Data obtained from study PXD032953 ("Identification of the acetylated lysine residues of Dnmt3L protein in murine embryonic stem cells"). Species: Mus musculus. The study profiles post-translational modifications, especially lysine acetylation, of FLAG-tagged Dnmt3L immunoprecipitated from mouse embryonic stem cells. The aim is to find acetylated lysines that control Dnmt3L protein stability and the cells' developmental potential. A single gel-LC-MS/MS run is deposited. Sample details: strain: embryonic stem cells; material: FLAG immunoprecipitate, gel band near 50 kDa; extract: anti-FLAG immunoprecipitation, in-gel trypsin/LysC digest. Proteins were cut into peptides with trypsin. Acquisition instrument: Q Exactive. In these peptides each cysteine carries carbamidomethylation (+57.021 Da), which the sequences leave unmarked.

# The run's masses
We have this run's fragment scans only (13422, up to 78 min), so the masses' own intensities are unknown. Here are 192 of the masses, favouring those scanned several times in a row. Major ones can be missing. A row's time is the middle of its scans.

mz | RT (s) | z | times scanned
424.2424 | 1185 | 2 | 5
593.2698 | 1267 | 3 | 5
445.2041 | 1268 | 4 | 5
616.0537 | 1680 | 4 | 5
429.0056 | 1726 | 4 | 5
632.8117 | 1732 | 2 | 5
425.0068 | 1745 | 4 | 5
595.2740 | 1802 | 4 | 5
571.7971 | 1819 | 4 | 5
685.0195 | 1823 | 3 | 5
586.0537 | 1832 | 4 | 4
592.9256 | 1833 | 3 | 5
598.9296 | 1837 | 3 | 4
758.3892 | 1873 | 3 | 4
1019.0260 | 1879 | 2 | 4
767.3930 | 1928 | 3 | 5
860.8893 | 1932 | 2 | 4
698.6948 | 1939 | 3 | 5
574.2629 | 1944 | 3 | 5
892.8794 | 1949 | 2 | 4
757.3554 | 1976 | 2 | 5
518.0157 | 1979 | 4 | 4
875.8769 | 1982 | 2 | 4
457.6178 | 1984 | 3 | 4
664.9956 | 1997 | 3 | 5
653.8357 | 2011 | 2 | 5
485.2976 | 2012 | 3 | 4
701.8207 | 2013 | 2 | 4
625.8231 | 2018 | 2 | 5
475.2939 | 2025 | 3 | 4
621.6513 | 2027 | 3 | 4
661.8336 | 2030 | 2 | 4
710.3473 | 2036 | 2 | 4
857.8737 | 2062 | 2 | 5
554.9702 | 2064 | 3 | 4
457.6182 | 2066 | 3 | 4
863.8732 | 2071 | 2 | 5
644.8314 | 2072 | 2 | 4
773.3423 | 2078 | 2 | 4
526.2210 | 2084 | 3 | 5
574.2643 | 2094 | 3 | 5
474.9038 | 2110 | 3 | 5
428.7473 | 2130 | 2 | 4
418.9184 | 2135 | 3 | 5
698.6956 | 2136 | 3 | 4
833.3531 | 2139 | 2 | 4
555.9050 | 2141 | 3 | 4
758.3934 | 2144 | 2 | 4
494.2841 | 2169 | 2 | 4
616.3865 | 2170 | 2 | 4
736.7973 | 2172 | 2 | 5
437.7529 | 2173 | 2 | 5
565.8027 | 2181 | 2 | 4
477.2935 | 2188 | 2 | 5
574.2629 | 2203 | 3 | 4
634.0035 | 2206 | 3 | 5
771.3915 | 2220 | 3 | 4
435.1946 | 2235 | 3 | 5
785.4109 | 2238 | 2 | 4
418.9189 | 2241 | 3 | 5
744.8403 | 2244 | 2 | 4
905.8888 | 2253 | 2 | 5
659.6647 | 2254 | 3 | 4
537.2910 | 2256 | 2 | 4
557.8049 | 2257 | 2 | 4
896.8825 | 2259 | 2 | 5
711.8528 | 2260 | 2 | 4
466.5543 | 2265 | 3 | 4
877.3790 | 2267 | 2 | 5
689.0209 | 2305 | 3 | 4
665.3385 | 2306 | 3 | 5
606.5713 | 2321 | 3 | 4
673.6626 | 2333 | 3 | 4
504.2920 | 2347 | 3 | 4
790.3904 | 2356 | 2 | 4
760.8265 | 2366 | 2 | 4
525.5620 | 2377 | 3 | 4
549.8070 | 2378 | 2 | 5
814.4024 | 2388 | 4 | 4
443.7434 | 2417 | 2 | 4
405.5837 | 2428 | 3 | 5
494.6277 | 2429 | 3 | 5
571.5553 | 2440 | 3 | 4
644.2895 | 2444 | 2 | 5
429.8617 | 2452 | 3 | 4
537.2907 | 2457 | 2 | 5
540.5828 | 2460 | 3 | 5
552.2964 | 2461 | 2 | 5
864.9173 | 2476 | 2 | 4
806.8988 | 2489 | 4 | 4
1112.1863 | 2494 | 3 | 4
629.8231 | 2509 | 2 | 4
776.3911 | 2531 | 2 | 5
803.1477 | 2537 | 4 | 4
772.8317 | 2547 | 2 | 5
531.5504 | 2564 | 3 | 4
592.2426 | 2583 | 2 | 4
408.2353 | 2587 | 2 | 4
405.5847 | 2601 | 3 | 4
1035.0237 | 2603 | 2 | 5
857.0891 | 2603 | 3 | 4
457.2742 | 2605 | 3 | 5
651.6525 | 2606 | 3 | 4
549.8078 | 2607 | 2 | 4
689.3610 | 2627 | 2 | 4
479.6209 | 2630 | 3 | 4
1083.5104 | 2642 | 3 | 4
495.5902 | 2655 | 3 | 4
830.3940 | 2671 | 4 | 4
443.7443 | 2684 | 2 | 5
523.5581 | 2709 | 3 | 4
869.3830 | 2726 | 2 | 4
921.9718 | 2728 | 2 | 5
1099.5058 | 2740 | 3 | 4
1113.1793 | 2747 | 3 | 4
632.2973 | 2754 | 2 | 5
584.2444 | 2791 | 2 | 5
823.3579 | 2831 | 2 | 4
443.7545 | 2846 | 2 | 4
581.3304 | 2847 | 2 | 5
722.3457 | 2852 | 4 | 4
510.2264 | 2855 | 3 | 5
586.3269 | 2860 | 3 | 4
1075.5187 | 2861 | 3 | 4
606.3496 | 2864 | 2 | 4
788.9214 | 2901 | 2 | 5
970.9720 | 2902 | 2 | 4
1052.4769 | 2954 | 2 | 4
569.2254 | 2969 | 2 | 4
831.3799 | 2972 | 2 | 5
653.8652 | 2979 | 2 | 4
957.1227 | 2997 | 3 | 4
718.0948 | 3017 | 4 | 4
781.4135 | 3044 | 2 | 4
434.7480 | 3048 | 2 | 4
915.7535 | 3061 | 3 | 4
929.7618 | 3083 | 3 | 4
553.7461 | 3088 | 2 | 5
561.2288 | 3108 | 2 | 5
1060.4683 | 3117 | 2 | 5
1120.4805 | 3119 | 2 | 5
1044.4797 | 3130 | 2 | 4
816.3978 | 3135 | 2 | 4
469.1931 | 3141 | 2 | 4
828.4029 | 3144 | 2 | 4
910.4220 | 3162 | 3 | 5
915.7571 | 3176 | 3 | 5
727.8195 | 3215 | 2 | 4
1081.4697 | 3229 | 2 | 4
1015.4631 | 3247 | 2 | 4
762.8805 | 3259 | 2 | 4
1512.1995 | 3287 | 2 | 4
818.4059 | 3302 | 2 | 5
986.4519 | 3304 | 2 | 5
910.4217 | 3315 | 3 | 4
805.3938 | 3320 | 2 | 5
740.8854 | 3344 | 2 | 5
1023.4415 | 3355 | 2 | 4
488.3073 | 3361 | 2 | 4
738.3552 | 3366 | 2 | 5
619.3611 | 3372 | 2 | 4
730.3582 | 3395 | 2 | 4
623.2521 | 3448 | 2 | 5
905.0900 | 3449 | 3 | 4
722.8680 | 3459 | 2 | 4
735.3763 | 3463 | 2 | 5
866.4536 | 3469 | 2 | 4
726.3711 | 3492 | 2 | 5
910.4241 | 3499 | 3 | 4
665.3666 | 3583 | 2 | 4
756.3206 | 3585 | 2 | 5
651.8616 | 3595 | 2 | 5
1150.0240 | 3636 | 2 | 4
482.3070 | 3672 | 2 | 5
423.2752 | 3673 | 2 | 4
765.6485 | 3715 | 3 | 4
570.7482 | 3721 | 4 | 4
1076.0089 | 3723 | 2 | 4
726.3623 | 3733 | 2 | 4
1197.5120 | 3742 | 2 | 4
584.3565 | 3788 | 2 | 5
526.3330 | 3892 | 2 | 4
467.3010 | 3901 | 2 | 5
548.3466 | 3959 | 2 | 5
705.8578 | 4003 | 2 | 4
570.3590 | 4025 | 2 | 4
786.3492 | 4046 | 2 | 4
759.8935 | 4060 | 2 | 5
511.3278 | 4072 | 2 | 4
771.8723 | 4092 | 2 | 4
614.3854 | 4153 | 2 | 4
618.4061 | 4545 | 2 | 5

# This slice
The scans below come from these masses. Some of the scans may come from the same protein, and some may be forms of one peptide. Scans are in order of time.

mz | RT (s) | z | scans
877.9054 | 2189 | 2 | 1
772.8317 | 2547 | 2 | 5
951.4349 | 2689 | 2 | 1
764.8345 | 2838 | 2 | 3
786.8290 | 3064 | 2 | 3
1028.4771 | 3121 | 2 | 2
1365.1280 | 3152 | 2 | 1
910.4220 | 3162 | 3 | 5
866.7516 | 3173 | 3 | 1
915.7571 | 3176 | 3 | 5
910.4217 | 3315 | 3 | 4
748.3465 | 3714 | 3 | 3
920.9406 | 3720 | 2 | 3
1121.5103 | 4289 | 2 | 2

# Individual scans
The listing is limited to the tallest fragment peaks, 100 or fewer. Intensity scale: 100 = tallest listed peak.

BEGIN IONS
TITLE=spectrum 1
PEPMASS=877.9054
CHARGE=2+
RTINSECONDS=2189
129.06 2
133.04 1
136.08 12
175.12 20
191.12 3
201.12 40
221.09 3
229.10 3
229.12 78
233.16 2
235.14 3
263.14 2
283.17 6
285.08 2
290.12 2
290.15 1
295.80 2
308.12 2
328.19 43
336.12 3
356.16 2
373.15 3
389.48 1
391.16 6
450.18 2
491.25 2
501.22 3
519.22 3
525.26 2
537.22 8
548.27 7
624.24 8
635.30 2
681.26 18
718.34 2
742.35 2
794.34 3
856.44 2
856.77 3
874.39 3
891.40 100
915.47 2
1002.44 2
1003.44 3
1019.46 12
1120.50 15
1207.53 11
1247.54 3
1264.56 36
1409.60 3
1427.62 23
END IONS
Peak identities:
y1 +R 175.12
y2 +D 290.15
y3 +C 450.18
y5 +SS 624.24
y6 +G 681.26
y7 +L 794.34
y8 +P 891.40
y9 +Q 1019.46
y10 +T 1120.50
y11 +S 1207.53
y12 +G 1264.56
y13 +Y 1427.62
b2 +DL 229.12
b3 +V 328.19
b4 +Y 491.25
b5 +G 548.27
b6 +S 635.30
y9-NH3 1002.44
y12-NH3 1247.54
y13-H2O 1409.60
b7-H2O 718.34
a2 201.12
internal YG 221.09
internal VY-CO 235.14
internal VY 263.14
internal YGS-H2O 290.12
internal YGS 308.12
C(cam) immonium 133.04
Y immonium 136.08
y9-NH3+i 1003.44
Match: DLVYGSTQPLGSSCDR
Probability correct: 99%
Also possible: none in contention

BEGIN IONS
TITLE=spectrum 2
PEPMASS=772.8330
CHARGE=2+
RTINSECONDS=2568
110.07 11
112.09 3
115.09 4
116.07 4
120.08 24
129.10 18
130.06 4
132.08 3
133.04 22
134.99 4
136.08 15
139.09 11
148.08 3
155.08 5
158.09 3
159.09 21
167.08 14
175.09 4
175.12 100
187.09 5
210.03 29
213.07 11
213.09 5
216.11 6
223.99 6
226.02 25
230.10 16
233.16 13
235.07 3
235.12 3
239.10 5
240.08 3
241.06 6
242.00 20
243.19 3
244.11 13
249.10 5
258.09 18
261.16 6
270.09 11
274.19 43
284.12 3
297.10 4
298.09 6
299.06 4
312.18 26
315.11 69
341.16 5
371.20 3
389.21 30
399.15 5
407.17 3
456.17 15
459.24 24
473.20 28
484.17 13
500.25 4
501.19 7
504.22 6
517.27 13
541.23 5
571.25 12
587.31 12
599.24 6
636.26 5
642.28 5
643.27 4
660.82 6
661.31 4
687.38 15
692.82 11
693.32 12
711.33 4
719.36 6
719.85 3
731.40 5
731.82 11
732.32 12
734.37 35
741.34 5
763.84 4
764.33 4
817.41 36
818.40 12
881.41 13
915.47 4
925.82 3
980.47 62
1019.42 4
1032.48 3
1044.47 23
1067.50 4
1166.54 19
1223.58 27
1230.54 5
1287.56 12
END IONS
Peak identities:
y1 +R 175.12
y2 +H 312.18
y3 +F 459.24
y4 +Q 587.31
y5 +F 734.37
y6 +M(+15.99) 881.41
y7 +Y 1044.47
y8 +W 1230.54
y9 +G 1287.56
y10^2 +P 692.82
b2 +CP 258.09
b3 +G 315.11
b4 +W 501.19
y1-NH3 158.09
y6-CH4SO 817.41
y7-CH4SO 980.47
y9-CH4SO 1223.58
b2-H2O 240.08
b3-H2O 297.10
a1 133.04
a2 230.10
a4 473.20
precursor-H2O^2 763.84
precursor-NH3^2 764.33
internal PGW 341.16
internal GWY 407.17
internal PGWY 504.22
H immonium 110.07
R-NH3 immonium 112.09
F immonium 120.08
Y immonium 136.08
W immonium 159.09
y10^2+i 693.32
Match: CPGWYM(+15.99)FQFHR
Probability correct: 99%
Also possible: none in contention

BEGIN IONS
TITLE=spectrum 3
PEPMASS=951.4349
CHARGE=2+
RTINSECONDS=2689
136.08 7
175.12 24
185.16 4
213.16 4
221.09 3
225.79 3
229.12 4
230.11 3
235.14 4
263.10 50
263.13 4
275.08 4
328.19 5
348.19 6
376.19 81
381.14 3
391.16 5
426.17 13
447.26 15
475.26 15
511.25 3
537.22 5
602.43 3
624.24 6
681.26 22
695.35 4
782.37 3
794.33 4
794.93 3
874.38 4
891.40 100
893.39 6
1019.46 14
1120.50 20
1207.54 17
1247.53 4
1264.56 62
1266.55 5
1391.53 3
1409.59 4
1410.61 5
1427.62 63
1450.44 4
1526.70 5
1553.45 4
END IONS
Relative to scan 1, the neutral mass is about 147.06 Da heavier. Shared peaks include that scan's y6, y7, y8, y9, y10, y11, y12 and y13. Shifted by that mass: that scan's b2 to 376.19 (b3 here), b3 to 475.26 (b4 here), b6 to 782.37 (b7 here).
Peak identities:
y1 +R 175.12
y4 +SCD 537.22
y5 +S 624.24
y6 +G 681.26
y7 +L 794.33
y8 +P 891.40
y9 +Q 1019.46
y10 +T 1120.50
y11 +S 1207.54
y12 +G 1264.56
y13 +Y 1427.62
y14 +V 1526.70
b2 +FD 263.10
b3 +L 376.19
b4 +V 475.26
b6 +YG 695.35
b7 +S 782.37
y8-NH3 874.38
y12-NH3 1247.53
y13-H2O 1409.59
y13-NH3 1410.61
a3 348.19
a4 447.26
internal LV-CO 185.16
internal LV 213.16
internal YG 221.09
internal DL 229.12
internal TQ 230.11
internal DLV 328.19
Y immonium 136.08
Match: FDLVYGSTQPLGSSCDR
Probability correct: 99%
Also possible: none in contention

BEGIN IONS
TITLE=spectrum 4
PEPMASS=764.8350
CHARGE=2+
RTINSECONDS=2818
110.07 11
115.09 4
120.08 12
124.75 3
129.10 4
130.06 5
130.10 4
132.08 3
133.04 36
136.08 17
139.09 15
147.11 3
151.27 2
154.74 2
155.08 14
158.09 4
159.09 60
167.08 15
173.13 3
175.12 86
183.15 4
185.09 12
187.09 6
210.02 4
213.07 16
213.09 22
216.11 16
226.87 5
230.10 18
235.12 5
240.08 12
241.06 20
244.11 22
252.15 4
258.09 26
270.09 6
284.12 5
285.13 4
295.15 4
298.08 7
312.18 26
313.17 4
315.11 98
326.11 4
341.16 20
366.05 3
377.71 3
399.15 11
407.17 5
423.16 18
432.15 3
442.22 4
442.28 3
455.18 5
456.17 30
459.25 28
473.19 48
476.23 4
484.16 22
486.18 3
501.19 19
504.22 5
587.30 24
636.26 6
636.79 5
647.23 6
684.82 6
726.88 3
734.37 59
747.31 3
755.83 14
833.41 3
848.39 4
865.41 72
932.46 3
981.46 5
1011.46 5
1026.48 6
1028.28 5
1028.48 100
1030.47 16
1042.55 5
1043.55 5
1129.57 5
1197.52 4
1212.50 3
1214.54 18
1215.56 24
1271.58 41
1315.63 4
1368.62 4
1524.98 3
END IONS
Relative to scan 2, this peptide measures about 16.00 Da lighter. The peaks in common include that scan's b2, b3, b4, y1, y2, y3, y4 and y5. Moved by the same mass, divided by the ion's charge: scan 2's y6 to 865.41, y7 to 1028.48, y8 to 1214.54, y9 to 1271.58, y10^2 to 684.82.
Peak identities:
y1 +R 175.12
y2 +H 312.18
y3 +F 459.25
y4 +Q 587.30
y5 +F 734.37
y6 +M 865.41
y7 +Y 1028.48
y8 +W 1214.54
y9 +G 1271.58
y10 +P 1368.62
y10^2 684.82
b2 +CP 258.09
b3 +G 315.11
b4 +W 501.19
y1-NH3 158.09
y2-NH3 295.15
y3-NH3 442.22
y6-NH3 848.39
y7-NH3 1011.46
y8-NH3 1197.52
b2-H2O 240.08
a1 133.04
a2 230.10
a4 473.19
precursor-H2O^2 755.83
internal PG 155.08
internal GW-CO 216.11
internal GW 244.11
internal FH 285.13
internal PGW 341.16
internal GWY 407.17
internal PGWY 504.22
H immonium 110.07
F immonium 120.08
Y immonium 136.08
W immonium 159.09
Match: CPGWYMFQFHR
Probability correct: 99%
Also possible: none in contention

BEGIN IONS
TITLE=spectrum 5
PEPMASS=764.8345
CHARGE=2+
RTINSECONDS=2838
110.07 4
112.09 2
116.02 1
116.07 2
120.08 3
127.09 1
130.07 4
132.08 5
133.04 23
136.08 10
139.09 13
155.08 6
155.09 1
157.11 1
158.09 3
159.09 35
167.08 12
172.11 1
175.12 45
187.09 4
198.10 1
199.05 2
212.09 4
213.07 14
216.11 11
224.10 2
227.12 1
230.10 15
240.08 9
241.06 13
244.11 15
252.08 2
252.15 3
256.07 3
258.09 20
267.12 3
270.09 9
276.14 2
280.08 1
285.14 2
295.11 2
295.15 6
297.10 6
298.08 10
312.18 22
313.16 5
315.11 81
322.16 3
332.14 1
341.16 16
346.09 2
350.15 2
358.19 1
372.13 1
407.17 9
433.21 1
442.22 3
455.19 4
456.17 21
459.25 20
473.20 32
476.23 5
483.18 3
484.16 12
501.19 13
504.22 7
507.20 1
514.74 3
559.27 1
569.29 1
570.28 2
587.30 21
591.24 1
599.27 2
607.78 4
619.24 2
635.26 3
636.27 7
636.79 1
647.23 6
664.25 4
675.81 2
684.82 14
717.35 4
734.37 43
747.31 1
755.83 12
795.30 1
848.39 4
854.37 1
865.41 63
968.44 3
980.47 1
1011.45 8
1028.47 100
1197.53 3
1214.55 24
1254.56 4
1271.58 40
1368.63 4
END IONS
Same precursor as scan 4 and at about the same time. Recurring here: scan 4's y4, y5, y6, y7, y8, y9, y10 and y10^2.
Peak identities:
y1 +R 175.12
y2 +H 312.18
y3 +F 459.25
y4 +Q 587.30
y5 +F 734.37
y6 +M 865.41
y6^2 433.21
y7 +Y 1028.47
y7^2 514.74
y8 +W 1214.55
y8^2 607.78
y9 +G 1271.58
y10 +P 1368.63
y10^2 684.82
b2 +CP 258.09
b3 +G 315.11
b4 +W 501.19
b5 +Y 664.25
b6 +M 795.30
y1-H2O 157.11
y1-NH3 158.09
y2-NH3 295.15
y3-NH3 442.22
y4-H2O 569.29
y4-NH3 570.28
y6-NH3 848.39
y7-NH3 1011.45
y8-NH3 1197.53
y8-NH3^2 599.27
y9-NH3 1254.56
b2-H2O 240.08
b3-H2O 297.10
b4-H2O 483.18
a1 133.04
a2 230.10
a4 473.20
precursor-H2O^2 755.83
internal PG-CO 127.09
internal PG 155.08
internal GW-CO 216.11
internal GW 244.11
internal YM-CO 267.12
internal FQ 276.14
internal FH 285.14
internal YM 295.11
internal WY-CO 322.16
internal PGW 341.16
internal WY 350.15
internal GWY 407.17
internal PGWY 504.22
internal PGWYM 635.26
H immonium 110.07
R-NH3 immonium 112.09
F immonium 120.08
Y immonium 136.08
W immonium 159.09
Match: CPGWYMFQFHR
Probability correct: 99%
Also possible: none in contention

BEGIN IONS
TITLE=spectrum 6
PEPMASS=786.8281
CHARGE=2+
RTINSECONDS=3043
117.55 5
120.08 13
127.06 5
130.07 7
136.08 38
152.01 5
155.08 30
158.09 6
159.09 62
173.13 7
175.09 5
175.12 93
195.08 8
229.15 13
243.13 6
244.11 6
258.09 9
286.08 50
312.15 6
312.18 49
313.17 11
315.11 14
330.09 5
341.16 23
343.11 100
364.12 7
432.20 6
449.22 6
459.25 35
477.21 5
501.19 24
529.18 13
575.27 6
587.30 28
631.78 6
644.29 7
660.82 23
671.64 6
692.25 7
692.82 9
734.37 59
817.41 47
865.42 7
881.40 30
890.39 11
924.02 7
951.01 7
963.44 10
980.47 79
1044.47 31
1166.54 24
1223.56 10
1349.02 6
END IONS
Compared with scan 2, the neutral mass is about 27.99 Da heavier. Shared peaks include scan 2's y1, y2, y3, y4, y5, y6, y7 and y10^2. Shifted by that mass: scan 2's b2 to 286.08, b3 to 343.11, b4 to 529.18.
Peak identities:
y1 +R 175.12
y2 +H 312.18
y3 +F 459.25
y4 +Q 587.30
y5 +F 734.37
y6 +M(+15.99) 881.40
y7 +Y 1044.47
y9^2 +GW 644.29
y10^2 +P 692.82
b2 +(+27.99)-CP 286.08
b3 +G 343.11
b4 +W 529.18
b5 +Y 692.25
y1-NH3 158.09
y6-CH4SO 817.41
y7-CH4SO 980.47
y10-CH4SO^2 660.82
a2 258.09
a3 315.11
a4 501.19
internal PG 155.08
internal GW 244.11
internal PGW 341.16
F immonium 120.08
Y immonium 136.08
W immonium 159.09
Match: (+27.99)-CPGWYM(+15.99)FQFHR
Probability correct: 90%
Also possible: none in contention

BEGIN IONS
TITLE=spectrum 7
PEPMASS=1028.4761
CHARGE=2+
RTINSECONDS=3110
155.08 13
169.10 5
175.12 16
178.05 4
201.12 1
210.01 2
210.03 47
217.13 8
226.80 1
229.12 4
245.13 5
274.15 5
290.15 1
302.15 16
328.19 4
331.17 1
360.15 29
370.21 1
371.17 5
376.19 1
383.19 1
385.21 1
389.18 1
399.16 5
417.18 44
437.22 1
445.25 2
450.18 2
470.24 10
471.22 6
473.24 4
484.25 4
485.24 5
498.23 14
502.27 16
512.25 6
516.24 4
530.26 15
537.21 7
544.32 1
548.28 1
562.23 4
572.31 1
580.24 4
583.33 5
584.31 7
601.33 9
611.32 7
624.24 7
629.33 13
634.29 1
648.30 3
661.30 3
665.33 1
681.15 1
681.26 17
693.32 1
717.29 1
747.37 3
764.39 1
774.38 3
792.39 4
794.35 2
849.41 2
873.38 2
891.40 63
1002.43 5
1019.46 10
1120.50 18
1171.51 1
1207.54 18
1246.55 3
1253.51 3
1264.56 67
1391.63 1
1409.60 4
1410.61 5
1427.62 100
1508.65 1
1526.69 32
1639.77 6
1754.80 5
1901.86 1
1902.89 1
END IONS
Compared with scan 3, the neutral mass is about 154.08 Da heavier. Shared peaks include that scan's y7, y8, y9, y10, y11, y12, y13 and y14. Moved by the same mass: that scan's b2 to 417.18 (b4 here), b3 to 530.26 (b5 here), b4 to 629.33 (b6 here).
Peak identities:
y1 +R 175.12
y2 +D 290.15
y3 +C 450.18
y4 +S 537.21
y5 +S 624.24
y6 +G 681.26
y7 +L 794.35
y8 +P 891.40
y9 +Q 1019.46
y10 +T 1120.50
y11 +S 1207.54
y12 +G 1264.56
y13 +Y 1427.62
y14 +V 1526.69
y15 +L 1639.77
y16 +D 1754.80
y17 +F 1901.86
b2 +GP 155.08
b3 +F 302.15
b4 +D 417.18
b5 +L 530.26
b6 +V 629.33
b7 +Y 792.39
b8 +G 849.41
y8-H2O 873.38
y9-NH3 1002.43
y12-H2O 1246.55
y13-H2O 1409.60
b4-H2O 399.16
b5-H2O 512.25
b6-H2O 611.32
b7-H2O 774.38
a3 274.15
a4 389.18
a5 502.27
a6 601.33
a7 764.39
internal DL-CO 201.12
internal PF-CO 217.13
internal DL 229.12
internal PF 245.13
internal DLV 328.19
internal PFD 360.15
internal FDL 376.19
internal PFDL 473.24
internal PFDLV 572.31
Match: GPFDLVYGSTQPLGSSCDR
Probability correct: 99%
Also possible: none in contention

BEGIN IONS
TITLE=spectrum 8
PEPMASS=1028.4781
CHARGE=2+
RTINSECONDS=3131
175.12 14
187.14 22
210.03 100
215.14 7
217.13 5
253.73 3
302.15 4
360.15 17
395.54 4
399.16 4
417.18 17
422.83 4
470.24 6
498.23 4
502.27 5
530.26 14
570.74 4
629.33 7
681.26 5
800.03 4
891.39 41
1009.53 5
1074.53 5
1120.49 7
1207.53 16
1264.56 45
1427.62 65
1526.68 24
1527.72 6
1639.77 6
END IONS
The same precursor as scan 7 and at about the same time. Recurring here: scan 7's y6, y8, y10, y11, y12, y13, y14 and y15.
Peak identities:
y1 +R 175.12
y6 681.26
y8 +PL 891.39
y10 +TQ 1120.49
y11 +S 1207.53
y12 +G 1264.56
y13 +Y 1427.62
y14 +V 1526.68
y15 +L 1639.77
b3 +GPF 302.15
b4 +D 417.18
b5 +L 530.26
b6 +V 629.33
b4-H2O 399.16
a5 502.27
internal PFD 360.15
Match: GPFDLVYGSTQPLGSSCDR
Probability correct: 99%
Also possible: none in contention

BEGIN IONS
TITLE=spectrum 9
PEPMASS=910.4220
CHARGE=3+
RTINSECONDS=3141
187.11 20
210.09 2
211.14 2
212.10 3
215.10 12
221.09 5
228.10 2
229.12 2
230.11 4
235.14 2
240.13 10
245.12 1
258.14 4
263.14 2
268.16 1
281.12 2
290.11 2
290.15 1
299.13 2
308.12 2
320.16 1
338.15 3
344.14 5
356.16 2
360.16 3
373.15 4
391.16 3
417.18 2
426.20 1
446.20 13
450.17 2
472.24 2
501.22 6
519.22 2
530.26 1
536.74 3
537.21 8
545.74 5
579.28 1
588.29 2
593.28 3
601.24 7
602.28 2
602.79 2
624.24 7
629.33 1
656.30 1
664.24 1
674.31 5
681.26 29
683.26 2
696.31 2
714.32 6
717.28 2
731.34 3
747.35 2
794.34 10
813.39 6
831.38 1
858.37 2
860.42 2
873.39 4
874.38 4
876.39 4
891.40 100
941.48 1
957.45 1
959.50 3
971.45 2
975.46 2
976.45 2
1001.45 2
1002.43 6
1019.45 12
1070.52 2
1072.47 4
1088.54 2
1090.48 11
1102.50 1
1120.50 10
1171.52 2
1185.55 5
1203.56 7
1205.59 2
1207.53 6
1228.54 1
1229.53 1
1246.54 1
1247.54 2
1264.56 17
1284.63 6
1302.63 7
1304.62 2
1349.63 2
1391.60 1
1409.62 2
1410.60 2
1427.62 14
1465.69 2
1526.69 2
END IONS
Against scan 8, the neutral mass is about 673.30 Da heavier. Recurring here: scan 8's y6, y8, y10, y11, y12, y13 and y14. Shifted by that mass: scan 8's b3 to 975.46 (b8 here), b4 to 1090.48 (b9 here), b5 to 1203.56 (b10 here), b6 to 1302.63 (b11 here).
Peak identities:
y2 +DR 290.15
y3 +C 450.17
y5 +SS 624.24
y6 +G 681.26
y7 +L 794.34
y8 +P 891.40
y8^2 446.20
y9 +Q 1019.45
y10 +T 1120.50
y11 +S 1207.53
y12 +G 1264.56
y13 +Y 1427.62
y14 +V 1526.69
b2 +DV 215.10
b3 +E 344.14
b4 +K 472.24
b5 +W(+15.99) 674.31
b6 +G 731.34
b8 +PF 975.46
b9 +D 1090.48
b9^2 545.74
b10 +L 1203.56
b11 +V 1302.63
b12 +Y 1465.69
y6-NH3 664.24
y8-H2O 873.39
y8-NH3 874.38
y9-H2O 1001.45
y9-NH3 1002.43
y9-H2O^2 501.22
y10-H2O 1102.50
y12-H2O 1246.54
y12-NH3 1247.54
y13-NH3 1410.60
b5-H2O 656.30
b8-H2O 957.45
b9-H2O 1072.47
b9-H2O^2 536.74
b10-H2O 1185.55
b10-H2O^2 593.28
b11-H2O 1284.63
a2 187.11
internal PL 211.14
internal TQ-H2O 212.10
internal YG 221.09
internal VE 229.12
internal TQ 230.11
internal VY-CO 235.14
internal EK-H2O 240.13
internal EK 258.14
internal VY 263.14
internal PLG 268.16
internal YGS-H2O 290.11
internal YGS 308.12
internal VYG 320.16
internal PFD 360.16
internal GPFD 417.18
b8+i 976.45
Match: DVEKW(+15.99)GPFDLVYGSTQPLGSSCDR
Probability correct: 90%
Also possible: none in contention

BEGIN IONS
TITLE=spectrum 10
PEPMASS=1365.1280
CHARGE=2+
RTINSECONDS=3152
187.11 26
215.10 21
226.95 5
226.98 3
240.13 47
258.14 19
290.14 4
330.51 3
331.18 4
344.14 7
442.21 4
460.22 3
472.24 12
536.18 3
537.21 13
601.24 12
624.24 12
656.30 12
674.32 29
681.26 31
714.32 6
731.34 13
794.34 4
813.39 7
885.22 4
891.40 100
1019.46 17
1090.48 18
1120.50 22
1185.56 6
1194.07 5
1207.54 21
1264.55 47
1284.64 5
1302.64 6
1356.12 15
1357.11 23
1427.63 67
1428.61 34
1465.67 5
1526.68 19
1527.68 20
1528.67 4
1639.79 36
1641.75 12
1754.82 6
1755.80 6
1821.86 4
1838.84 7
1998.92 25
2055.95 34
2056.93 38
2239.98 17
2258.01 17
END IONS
Same neutral mass as scan 9, at another charge and at about the same time. Shared peaks include that scan's y7, y8, y9, y10, y11, y12, y13 and y14.
Peak identities:
y2 +DR 290.14
y4 +SC 537.21
y5 +S 624.24
y6 +G 681.26
y7 +L 794.34
y8 +P 891.40
y9 +Q 1019.46
y10 +T 1120.50
y11 +S 1207.54
y12 +G 1264.55
y13 +Y 1427.63
y13^2 714.32
y14 +V 1526.68
y15 +L 1639.79
y16 +D 1754.82
y18 +PF 1998.92
y19 +G 2055.95
y20 +W(+15.99) 2258.01
b2 +DV 215.10
b3 +E 344.14
b4 +K 472.24
b5 +W(+15.99) 674.32
b6 +G 731.34
b9 +PFD 1090.48
b11 +LV 1302.64
b16 1838.84
y20-H2O 2239.98
b5-H2O 656.30
b10-H2O 1185.56
b11-H2O 1284.64
b16-NH3 1821.86
a2 187.11
precursor-H2O^2 1356.12
internal EK-H2O 240.13
internal EK 258.14
internal KW(+15.99) 331.18
internal EKW(+15.99) 460.22
y14+i 1527.68
Match: DVEKW(+15.99)GPFDLVYGSTQPLGSSCDR
Probability correct: 90%
Also possible: none in contention

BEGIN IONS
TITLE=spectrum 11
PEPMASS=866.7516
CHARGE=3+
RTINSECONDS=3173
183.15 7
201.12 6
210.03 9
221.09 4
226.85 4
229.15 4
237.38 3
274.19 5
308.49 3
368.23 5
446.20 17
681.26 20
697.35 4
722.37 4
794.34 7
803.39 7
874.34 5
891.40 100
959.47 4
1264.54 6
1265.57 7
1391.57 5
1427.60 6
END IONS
Compared with scan 8, the neutral mass is about 542.29 Da heavier. The peaks in common include scan 8's y6, y8, y12 and y13. Shifted by that mass: scan 8's b4 to 959.47 (b8 here).
Peak identities:
y6 681.26
y7 +L 794.34
y8 +P 891.40
y8^2 446.20
y12 1264.54
y13 +Y 1427.60
b8 959.47
a2 201.12
internal YG 221.09
Match: VEKWGPFDLVYGSTQPLGSSCDR
Probability correct: 90%
Also possible: none in contention

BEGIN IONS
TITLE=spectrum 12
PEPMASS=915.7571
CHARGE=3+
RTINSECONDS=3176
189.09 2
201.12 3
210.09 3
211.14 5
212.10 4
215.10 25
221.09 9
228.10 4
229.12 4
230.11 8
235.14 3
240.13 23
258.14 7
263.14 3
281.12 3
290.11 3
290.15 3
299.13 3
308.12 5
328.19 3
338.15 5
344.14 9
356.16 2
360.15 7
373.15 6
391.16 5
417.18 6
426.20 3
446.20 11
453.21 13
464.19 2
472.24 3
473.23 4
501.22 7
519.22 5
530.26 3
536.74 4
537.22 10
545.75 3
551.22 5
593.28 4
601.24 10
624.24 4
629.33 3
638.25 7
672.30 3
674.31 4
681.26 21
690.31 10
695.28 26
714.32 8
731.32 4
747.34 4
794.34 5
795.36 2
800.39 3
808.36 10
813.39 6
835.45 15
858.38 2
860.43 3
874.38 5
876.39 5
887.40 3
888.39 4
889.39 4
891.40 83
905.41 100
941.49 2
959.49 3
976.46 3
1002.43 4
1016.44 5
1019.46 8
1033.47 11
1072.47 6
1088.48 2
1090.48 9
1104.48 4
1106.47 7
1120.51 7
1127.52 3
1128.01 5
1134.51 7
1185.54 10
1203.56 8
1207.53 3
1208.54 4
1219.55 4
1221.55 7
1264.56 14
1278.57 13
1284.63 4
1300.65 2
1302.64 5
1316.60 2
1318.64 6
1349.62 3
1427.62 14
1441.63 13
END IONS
Against scan 9, the neutral mass is about 16.01 Da heavier. The peaks in common include that scan's y7, y8, y8^2, y9, y10, y11, y12 and y13. Shifted by that mass: that scan's b5 to 690.31, b6 to 747.34, b9 to 1106.47, b10 to 1219.55, b11 to 1318.64.
Peak identities:
y2 +DR 290.15
y5 +SSC 624.24
y6 +G 681.26
y7 +L 794.34
y8 +P 891.40
y8^2 446.20
y9 +Q 1019.46
y10 +T 1120.51
y11 +S 1207.53
y12 +G 1264.56
y13 +Y 1427.62
y13^2 714.32
b2 +DV 215.10
b3 +E 344.14
b4 +K 472.24
b5 +W(+31.99) 690.31
b6 +G 747.34
b9 +PFD 1106.47
b10 +L 1219.55
b11 +V 1318.64
b14^2 +YGS 813.39
b17^2 +TQP 976.46
y8-NH3 874.38
y9-NH3 1002.43
y9-H2O^2 501.22
b5-H2O 672.30
b9-H2O 1088.48
b11-H2O 1300.65
internal LGS-H2O 240.13
internal LGS 258.14
internal YGS-H2O 290.11
internal YGS 308.12
internal DLV 328.19
internal PFD 360.15
internal W(+31.99)GP 373.15
internal GPFD 417.18
y11+i 1208.54
Match: DVEKW(+31.99)GPFDLVYGSTQPLGSSCDR
Probability correct: 90%
Also possible: none in contention

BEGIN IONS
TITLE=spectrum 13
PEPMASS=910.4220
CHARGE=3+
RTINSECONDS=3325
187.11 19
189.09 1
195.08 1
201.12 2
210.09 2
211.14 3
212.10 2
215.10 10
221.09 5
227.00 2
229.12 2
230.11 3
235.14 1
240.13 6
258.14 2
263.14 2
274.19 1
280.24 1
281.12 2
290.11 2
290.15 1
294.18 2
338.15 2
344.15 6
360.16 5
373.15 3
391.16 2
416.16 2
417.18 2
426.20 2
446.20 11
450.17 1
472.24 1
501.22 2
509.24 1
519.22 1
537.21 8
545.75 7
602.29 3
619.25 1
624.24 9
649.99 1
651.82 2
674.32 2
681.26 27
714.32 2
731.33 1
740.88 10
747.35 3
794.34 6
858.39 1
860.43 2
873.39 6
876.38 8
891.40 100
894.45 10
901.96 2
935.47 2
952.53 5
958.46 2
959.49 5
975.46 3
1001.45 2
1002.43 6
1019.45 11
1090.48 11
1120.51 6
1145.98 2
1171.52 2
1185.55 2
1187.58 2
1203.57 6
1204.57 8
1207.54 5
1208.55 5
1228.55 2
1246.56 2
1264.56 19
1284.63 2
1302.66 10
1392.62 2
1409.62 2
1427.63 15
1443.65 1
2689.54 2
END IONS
Same precursor as scan 9, but 3 min later. Recurring here: scan 9's y7, y8, y8^2, y9, y10, y11, y12 and y13.
Peak identities:
y2 +DR 290.15
y3 +C 450.17
y4 +S 537.21
y5 +S 624.24
y6 +G 681.26
y7 +L 794.34
y8 +P 891.40
y8^2 446.20
y9 +Q 1019.45
y10 +T 1120.51
y11 +S 1207.54
y12 +G 1264.56
y13 +Y 1427.63
y13^2 714.32
b2 +DV 215.10
b3 +E 344.15
b4 +K 472.24
b5 +W(+15.99) 674.32
b6 +G 731.33
b8 +PF 975.46
b9 +D 1090.48
b9^2 545.75
b10 +L 1203.57
b10^2 602.29
b11 +V 1302.66
b11^2 651.82
y8-H2O 873.39
y9-H2O 1001.45
y9-NH3 1002.43
y9-H2O^2 501.22
y12-H2O 1246.56
y13-H2O 1409.62
b10-H2O 1185.55
b11-H2O 1284.63
a2 187.11
internal ST 189.09
internal VE-CO 201.12
internal PL 211.14
internal TQ-H2O 212.10
internal YG 221.09
internal VE 229.12
internal TQ 230.11
internal VY-CO 235.14
internal EK-H2O 240.13
internal EK 258.14
internal VY 263.14
internal PFD 360.16
internal GPFD 417.18
b10+i 1204.57
y11+i 1208.55
Match: DVEKW(+15.99)GPFDLVYGSTQPLGSSCDR
Probability correct: 90%
Also possible: none in contention

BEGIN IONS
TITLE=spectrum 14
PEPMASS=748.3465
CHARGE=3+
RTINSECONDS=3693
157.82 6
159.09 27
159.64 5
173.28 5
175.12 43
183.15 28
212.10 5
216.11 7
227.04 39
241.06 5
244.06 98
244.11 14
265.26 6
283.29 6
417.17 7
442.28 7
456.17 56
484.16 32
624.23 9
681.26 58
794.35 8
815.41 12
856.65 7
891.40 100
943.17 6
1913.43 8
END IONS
Peak identities:
y1 +R 175.12
y5 624.23
y6 +G 681.26
y7 +L 794.35
y8 +P 891.40
b2 +WG 244.11
b7 815.41
a2 216.11
W immonium 159.09
Match: WGPFDLVYGSTQPLGSSCDR as its M+1 isotope
Probability correct: 85%
Also possible: none in contention

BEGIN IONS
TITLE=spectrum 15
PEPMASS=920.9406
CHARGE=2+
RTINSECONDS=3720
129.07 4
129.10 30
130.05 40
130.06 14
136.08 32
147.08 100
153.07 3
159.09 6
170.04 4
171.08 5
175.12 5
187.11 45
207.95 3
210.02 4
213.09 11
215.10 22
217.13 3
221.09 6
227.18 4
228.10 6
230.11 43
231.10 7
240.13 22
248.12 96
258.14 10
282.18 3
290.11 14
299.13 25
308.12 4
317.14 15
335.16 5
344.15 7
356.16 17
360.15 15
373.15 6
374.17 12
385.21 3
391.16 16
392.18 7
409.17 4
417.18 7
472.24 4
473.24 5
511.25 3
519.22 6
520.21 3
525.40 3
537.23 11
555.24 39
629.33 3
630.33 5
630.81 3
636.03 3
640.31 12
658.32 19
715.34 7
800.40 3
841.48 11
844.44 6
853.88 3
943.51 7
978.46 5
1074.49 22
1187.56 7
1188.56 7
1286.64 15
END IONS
Against scan 10, this peptide measures about 888.37 Da lighter. Shared peaks include scan 10's b2, b3 and b4.
Peak identities:
y1 +Q 147.08
y2 +T 248.12
y3 +S 335.16
y4 +G 392.18
y5 +Y 555.24
b2 +DV 215.10
b3 +E 344.15
b4 +K 472.24
b5 +W 658.32
b6 +G 715.34
b9 +PFD 1074.49
b10 +L 1187.56
b11 +V 1286.64
y1-H2O 129.07
y1-NH3 130.05
y2-H2O 230.11
y2-NH3 231.10
y3-H2O 317.14
y4-H2O 374.17
y5-H2O 537.23
b5-H2O 640.31
a2 187.11
a5 630.33
internal YG 221.09
internal EK-H2O 240.13
internal EK 258.14
internal YGS-H2O 290.11
internal YGS 308.12
internal PFD 360.15
internal YGST 409.17
internal GPFD 417.18
Y immonium 136.08
W immonium 159.09
b10+i 1188.56
Match: DVEKWGPFDLVYGSTQ
Probability correct: 99%
Also possible: none in contention

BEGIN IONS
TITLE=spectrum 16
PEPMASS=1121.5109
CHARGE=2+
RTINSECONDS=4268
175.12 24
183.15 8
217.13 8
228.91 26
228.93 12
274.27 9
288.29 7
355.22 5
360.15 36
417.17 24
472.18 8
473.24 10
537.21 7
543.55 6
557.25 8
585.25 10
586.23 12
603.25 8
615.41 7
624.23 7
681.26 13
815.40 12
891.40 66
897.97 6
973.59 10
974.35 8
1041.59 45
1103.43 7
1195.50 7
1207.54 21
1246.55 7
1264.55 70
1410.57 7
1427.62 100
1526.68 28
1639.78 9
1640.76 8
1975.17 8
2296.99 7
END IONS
Relative to scan 8, the neutral mass is about 186.07 Da heavier. Shared peaks include scan 8's y1, y6, y8, y11, y12, y13, y14 and y15. Shifted by that mass: scan 8's b4 to 603.25 (b5 here), b6 to 815.40 (b7 here).
Peak identities:
y1 +R 175.12
y4 +SCD 537.21
y5 +S 624.23
y6 +G 681.26
y8 +PL 891.40
y11 +STQ 1207.54
y12 +G 1264.55
y13 +Y 1427.62
y14 +V 1526.68
y15 +L 1639.78
b5 603.25
b7 +LV 815.40
y12-H2O 1246.55
y13-NH3 1410.57
b5-H2O 585.25
internal PFD 360.15
internal GPFD 417.17
internal PFDL 473.24
Match: WGPFDLVYGSTQPLGSSCDR
Probability correct: 99%
Also possible: none in contention

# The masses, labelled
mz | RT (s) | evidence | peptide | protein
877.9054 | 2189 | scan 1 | DLVYGSTQPLGSSCDR | Dnmt3l
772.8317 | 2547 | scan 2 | CPGWYM(+15.99)FQFHR | Dnmt3l
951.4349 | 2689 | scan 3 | FDLVYGSTQPLGSSCDR | Dnmt3l
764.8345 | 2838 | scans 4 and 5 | CPGWYMFQFHR | Dnmt3l
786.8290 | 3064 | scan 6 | (+27.99)-CPGWYM(+15.99)FQFHR | Dnmt3l
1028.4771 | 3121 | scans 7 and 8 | GPFDLVYGSTQPLGSSCDR | Dnmt3l
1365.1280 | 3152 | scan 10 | DVEKW(+15.99)GPFDLVYGSTQPLGSSCDR | Dnmt3l
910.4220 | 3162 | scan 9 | DVEKW(+15.99)GPFDLVYGSTQPLGSSCDR | Dnmt3l
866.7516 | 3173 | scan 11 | VEKWGPFDLVYGSTQPLGSSCDR | Dnmt3l
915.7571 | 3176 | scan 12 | DVEKW(+31.99)GPFDLVYGSTQPLGSSCDR | Dnmt3l
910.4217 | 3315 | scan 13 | DVEKW(+15.99)GPFDLVYGSTQPLGSSCDR | Dnmt3l
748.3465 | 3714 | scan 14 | WGPFDLVYGSTQPLGSSCDR as its M+1 isotope | Dnmt3l
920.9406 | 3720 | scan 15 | DVEKWGPFDLVYGSTQ | Dnmt3l
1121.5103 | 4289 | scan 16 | WGPFDLVYGSTQPLGSSCDR | Dnmt3l

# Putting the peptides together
- Scans 1, 2, 3, 4, 5, 6, 7, 8, 9, 10, 11, 12, 13, 14, 15 and 16: 8 peptides of DNA (cytosine-5)-methyltransferase 3-like (Dnmt3l, Q9CWR8). These scans cover residues 267-301 of its 421 residues.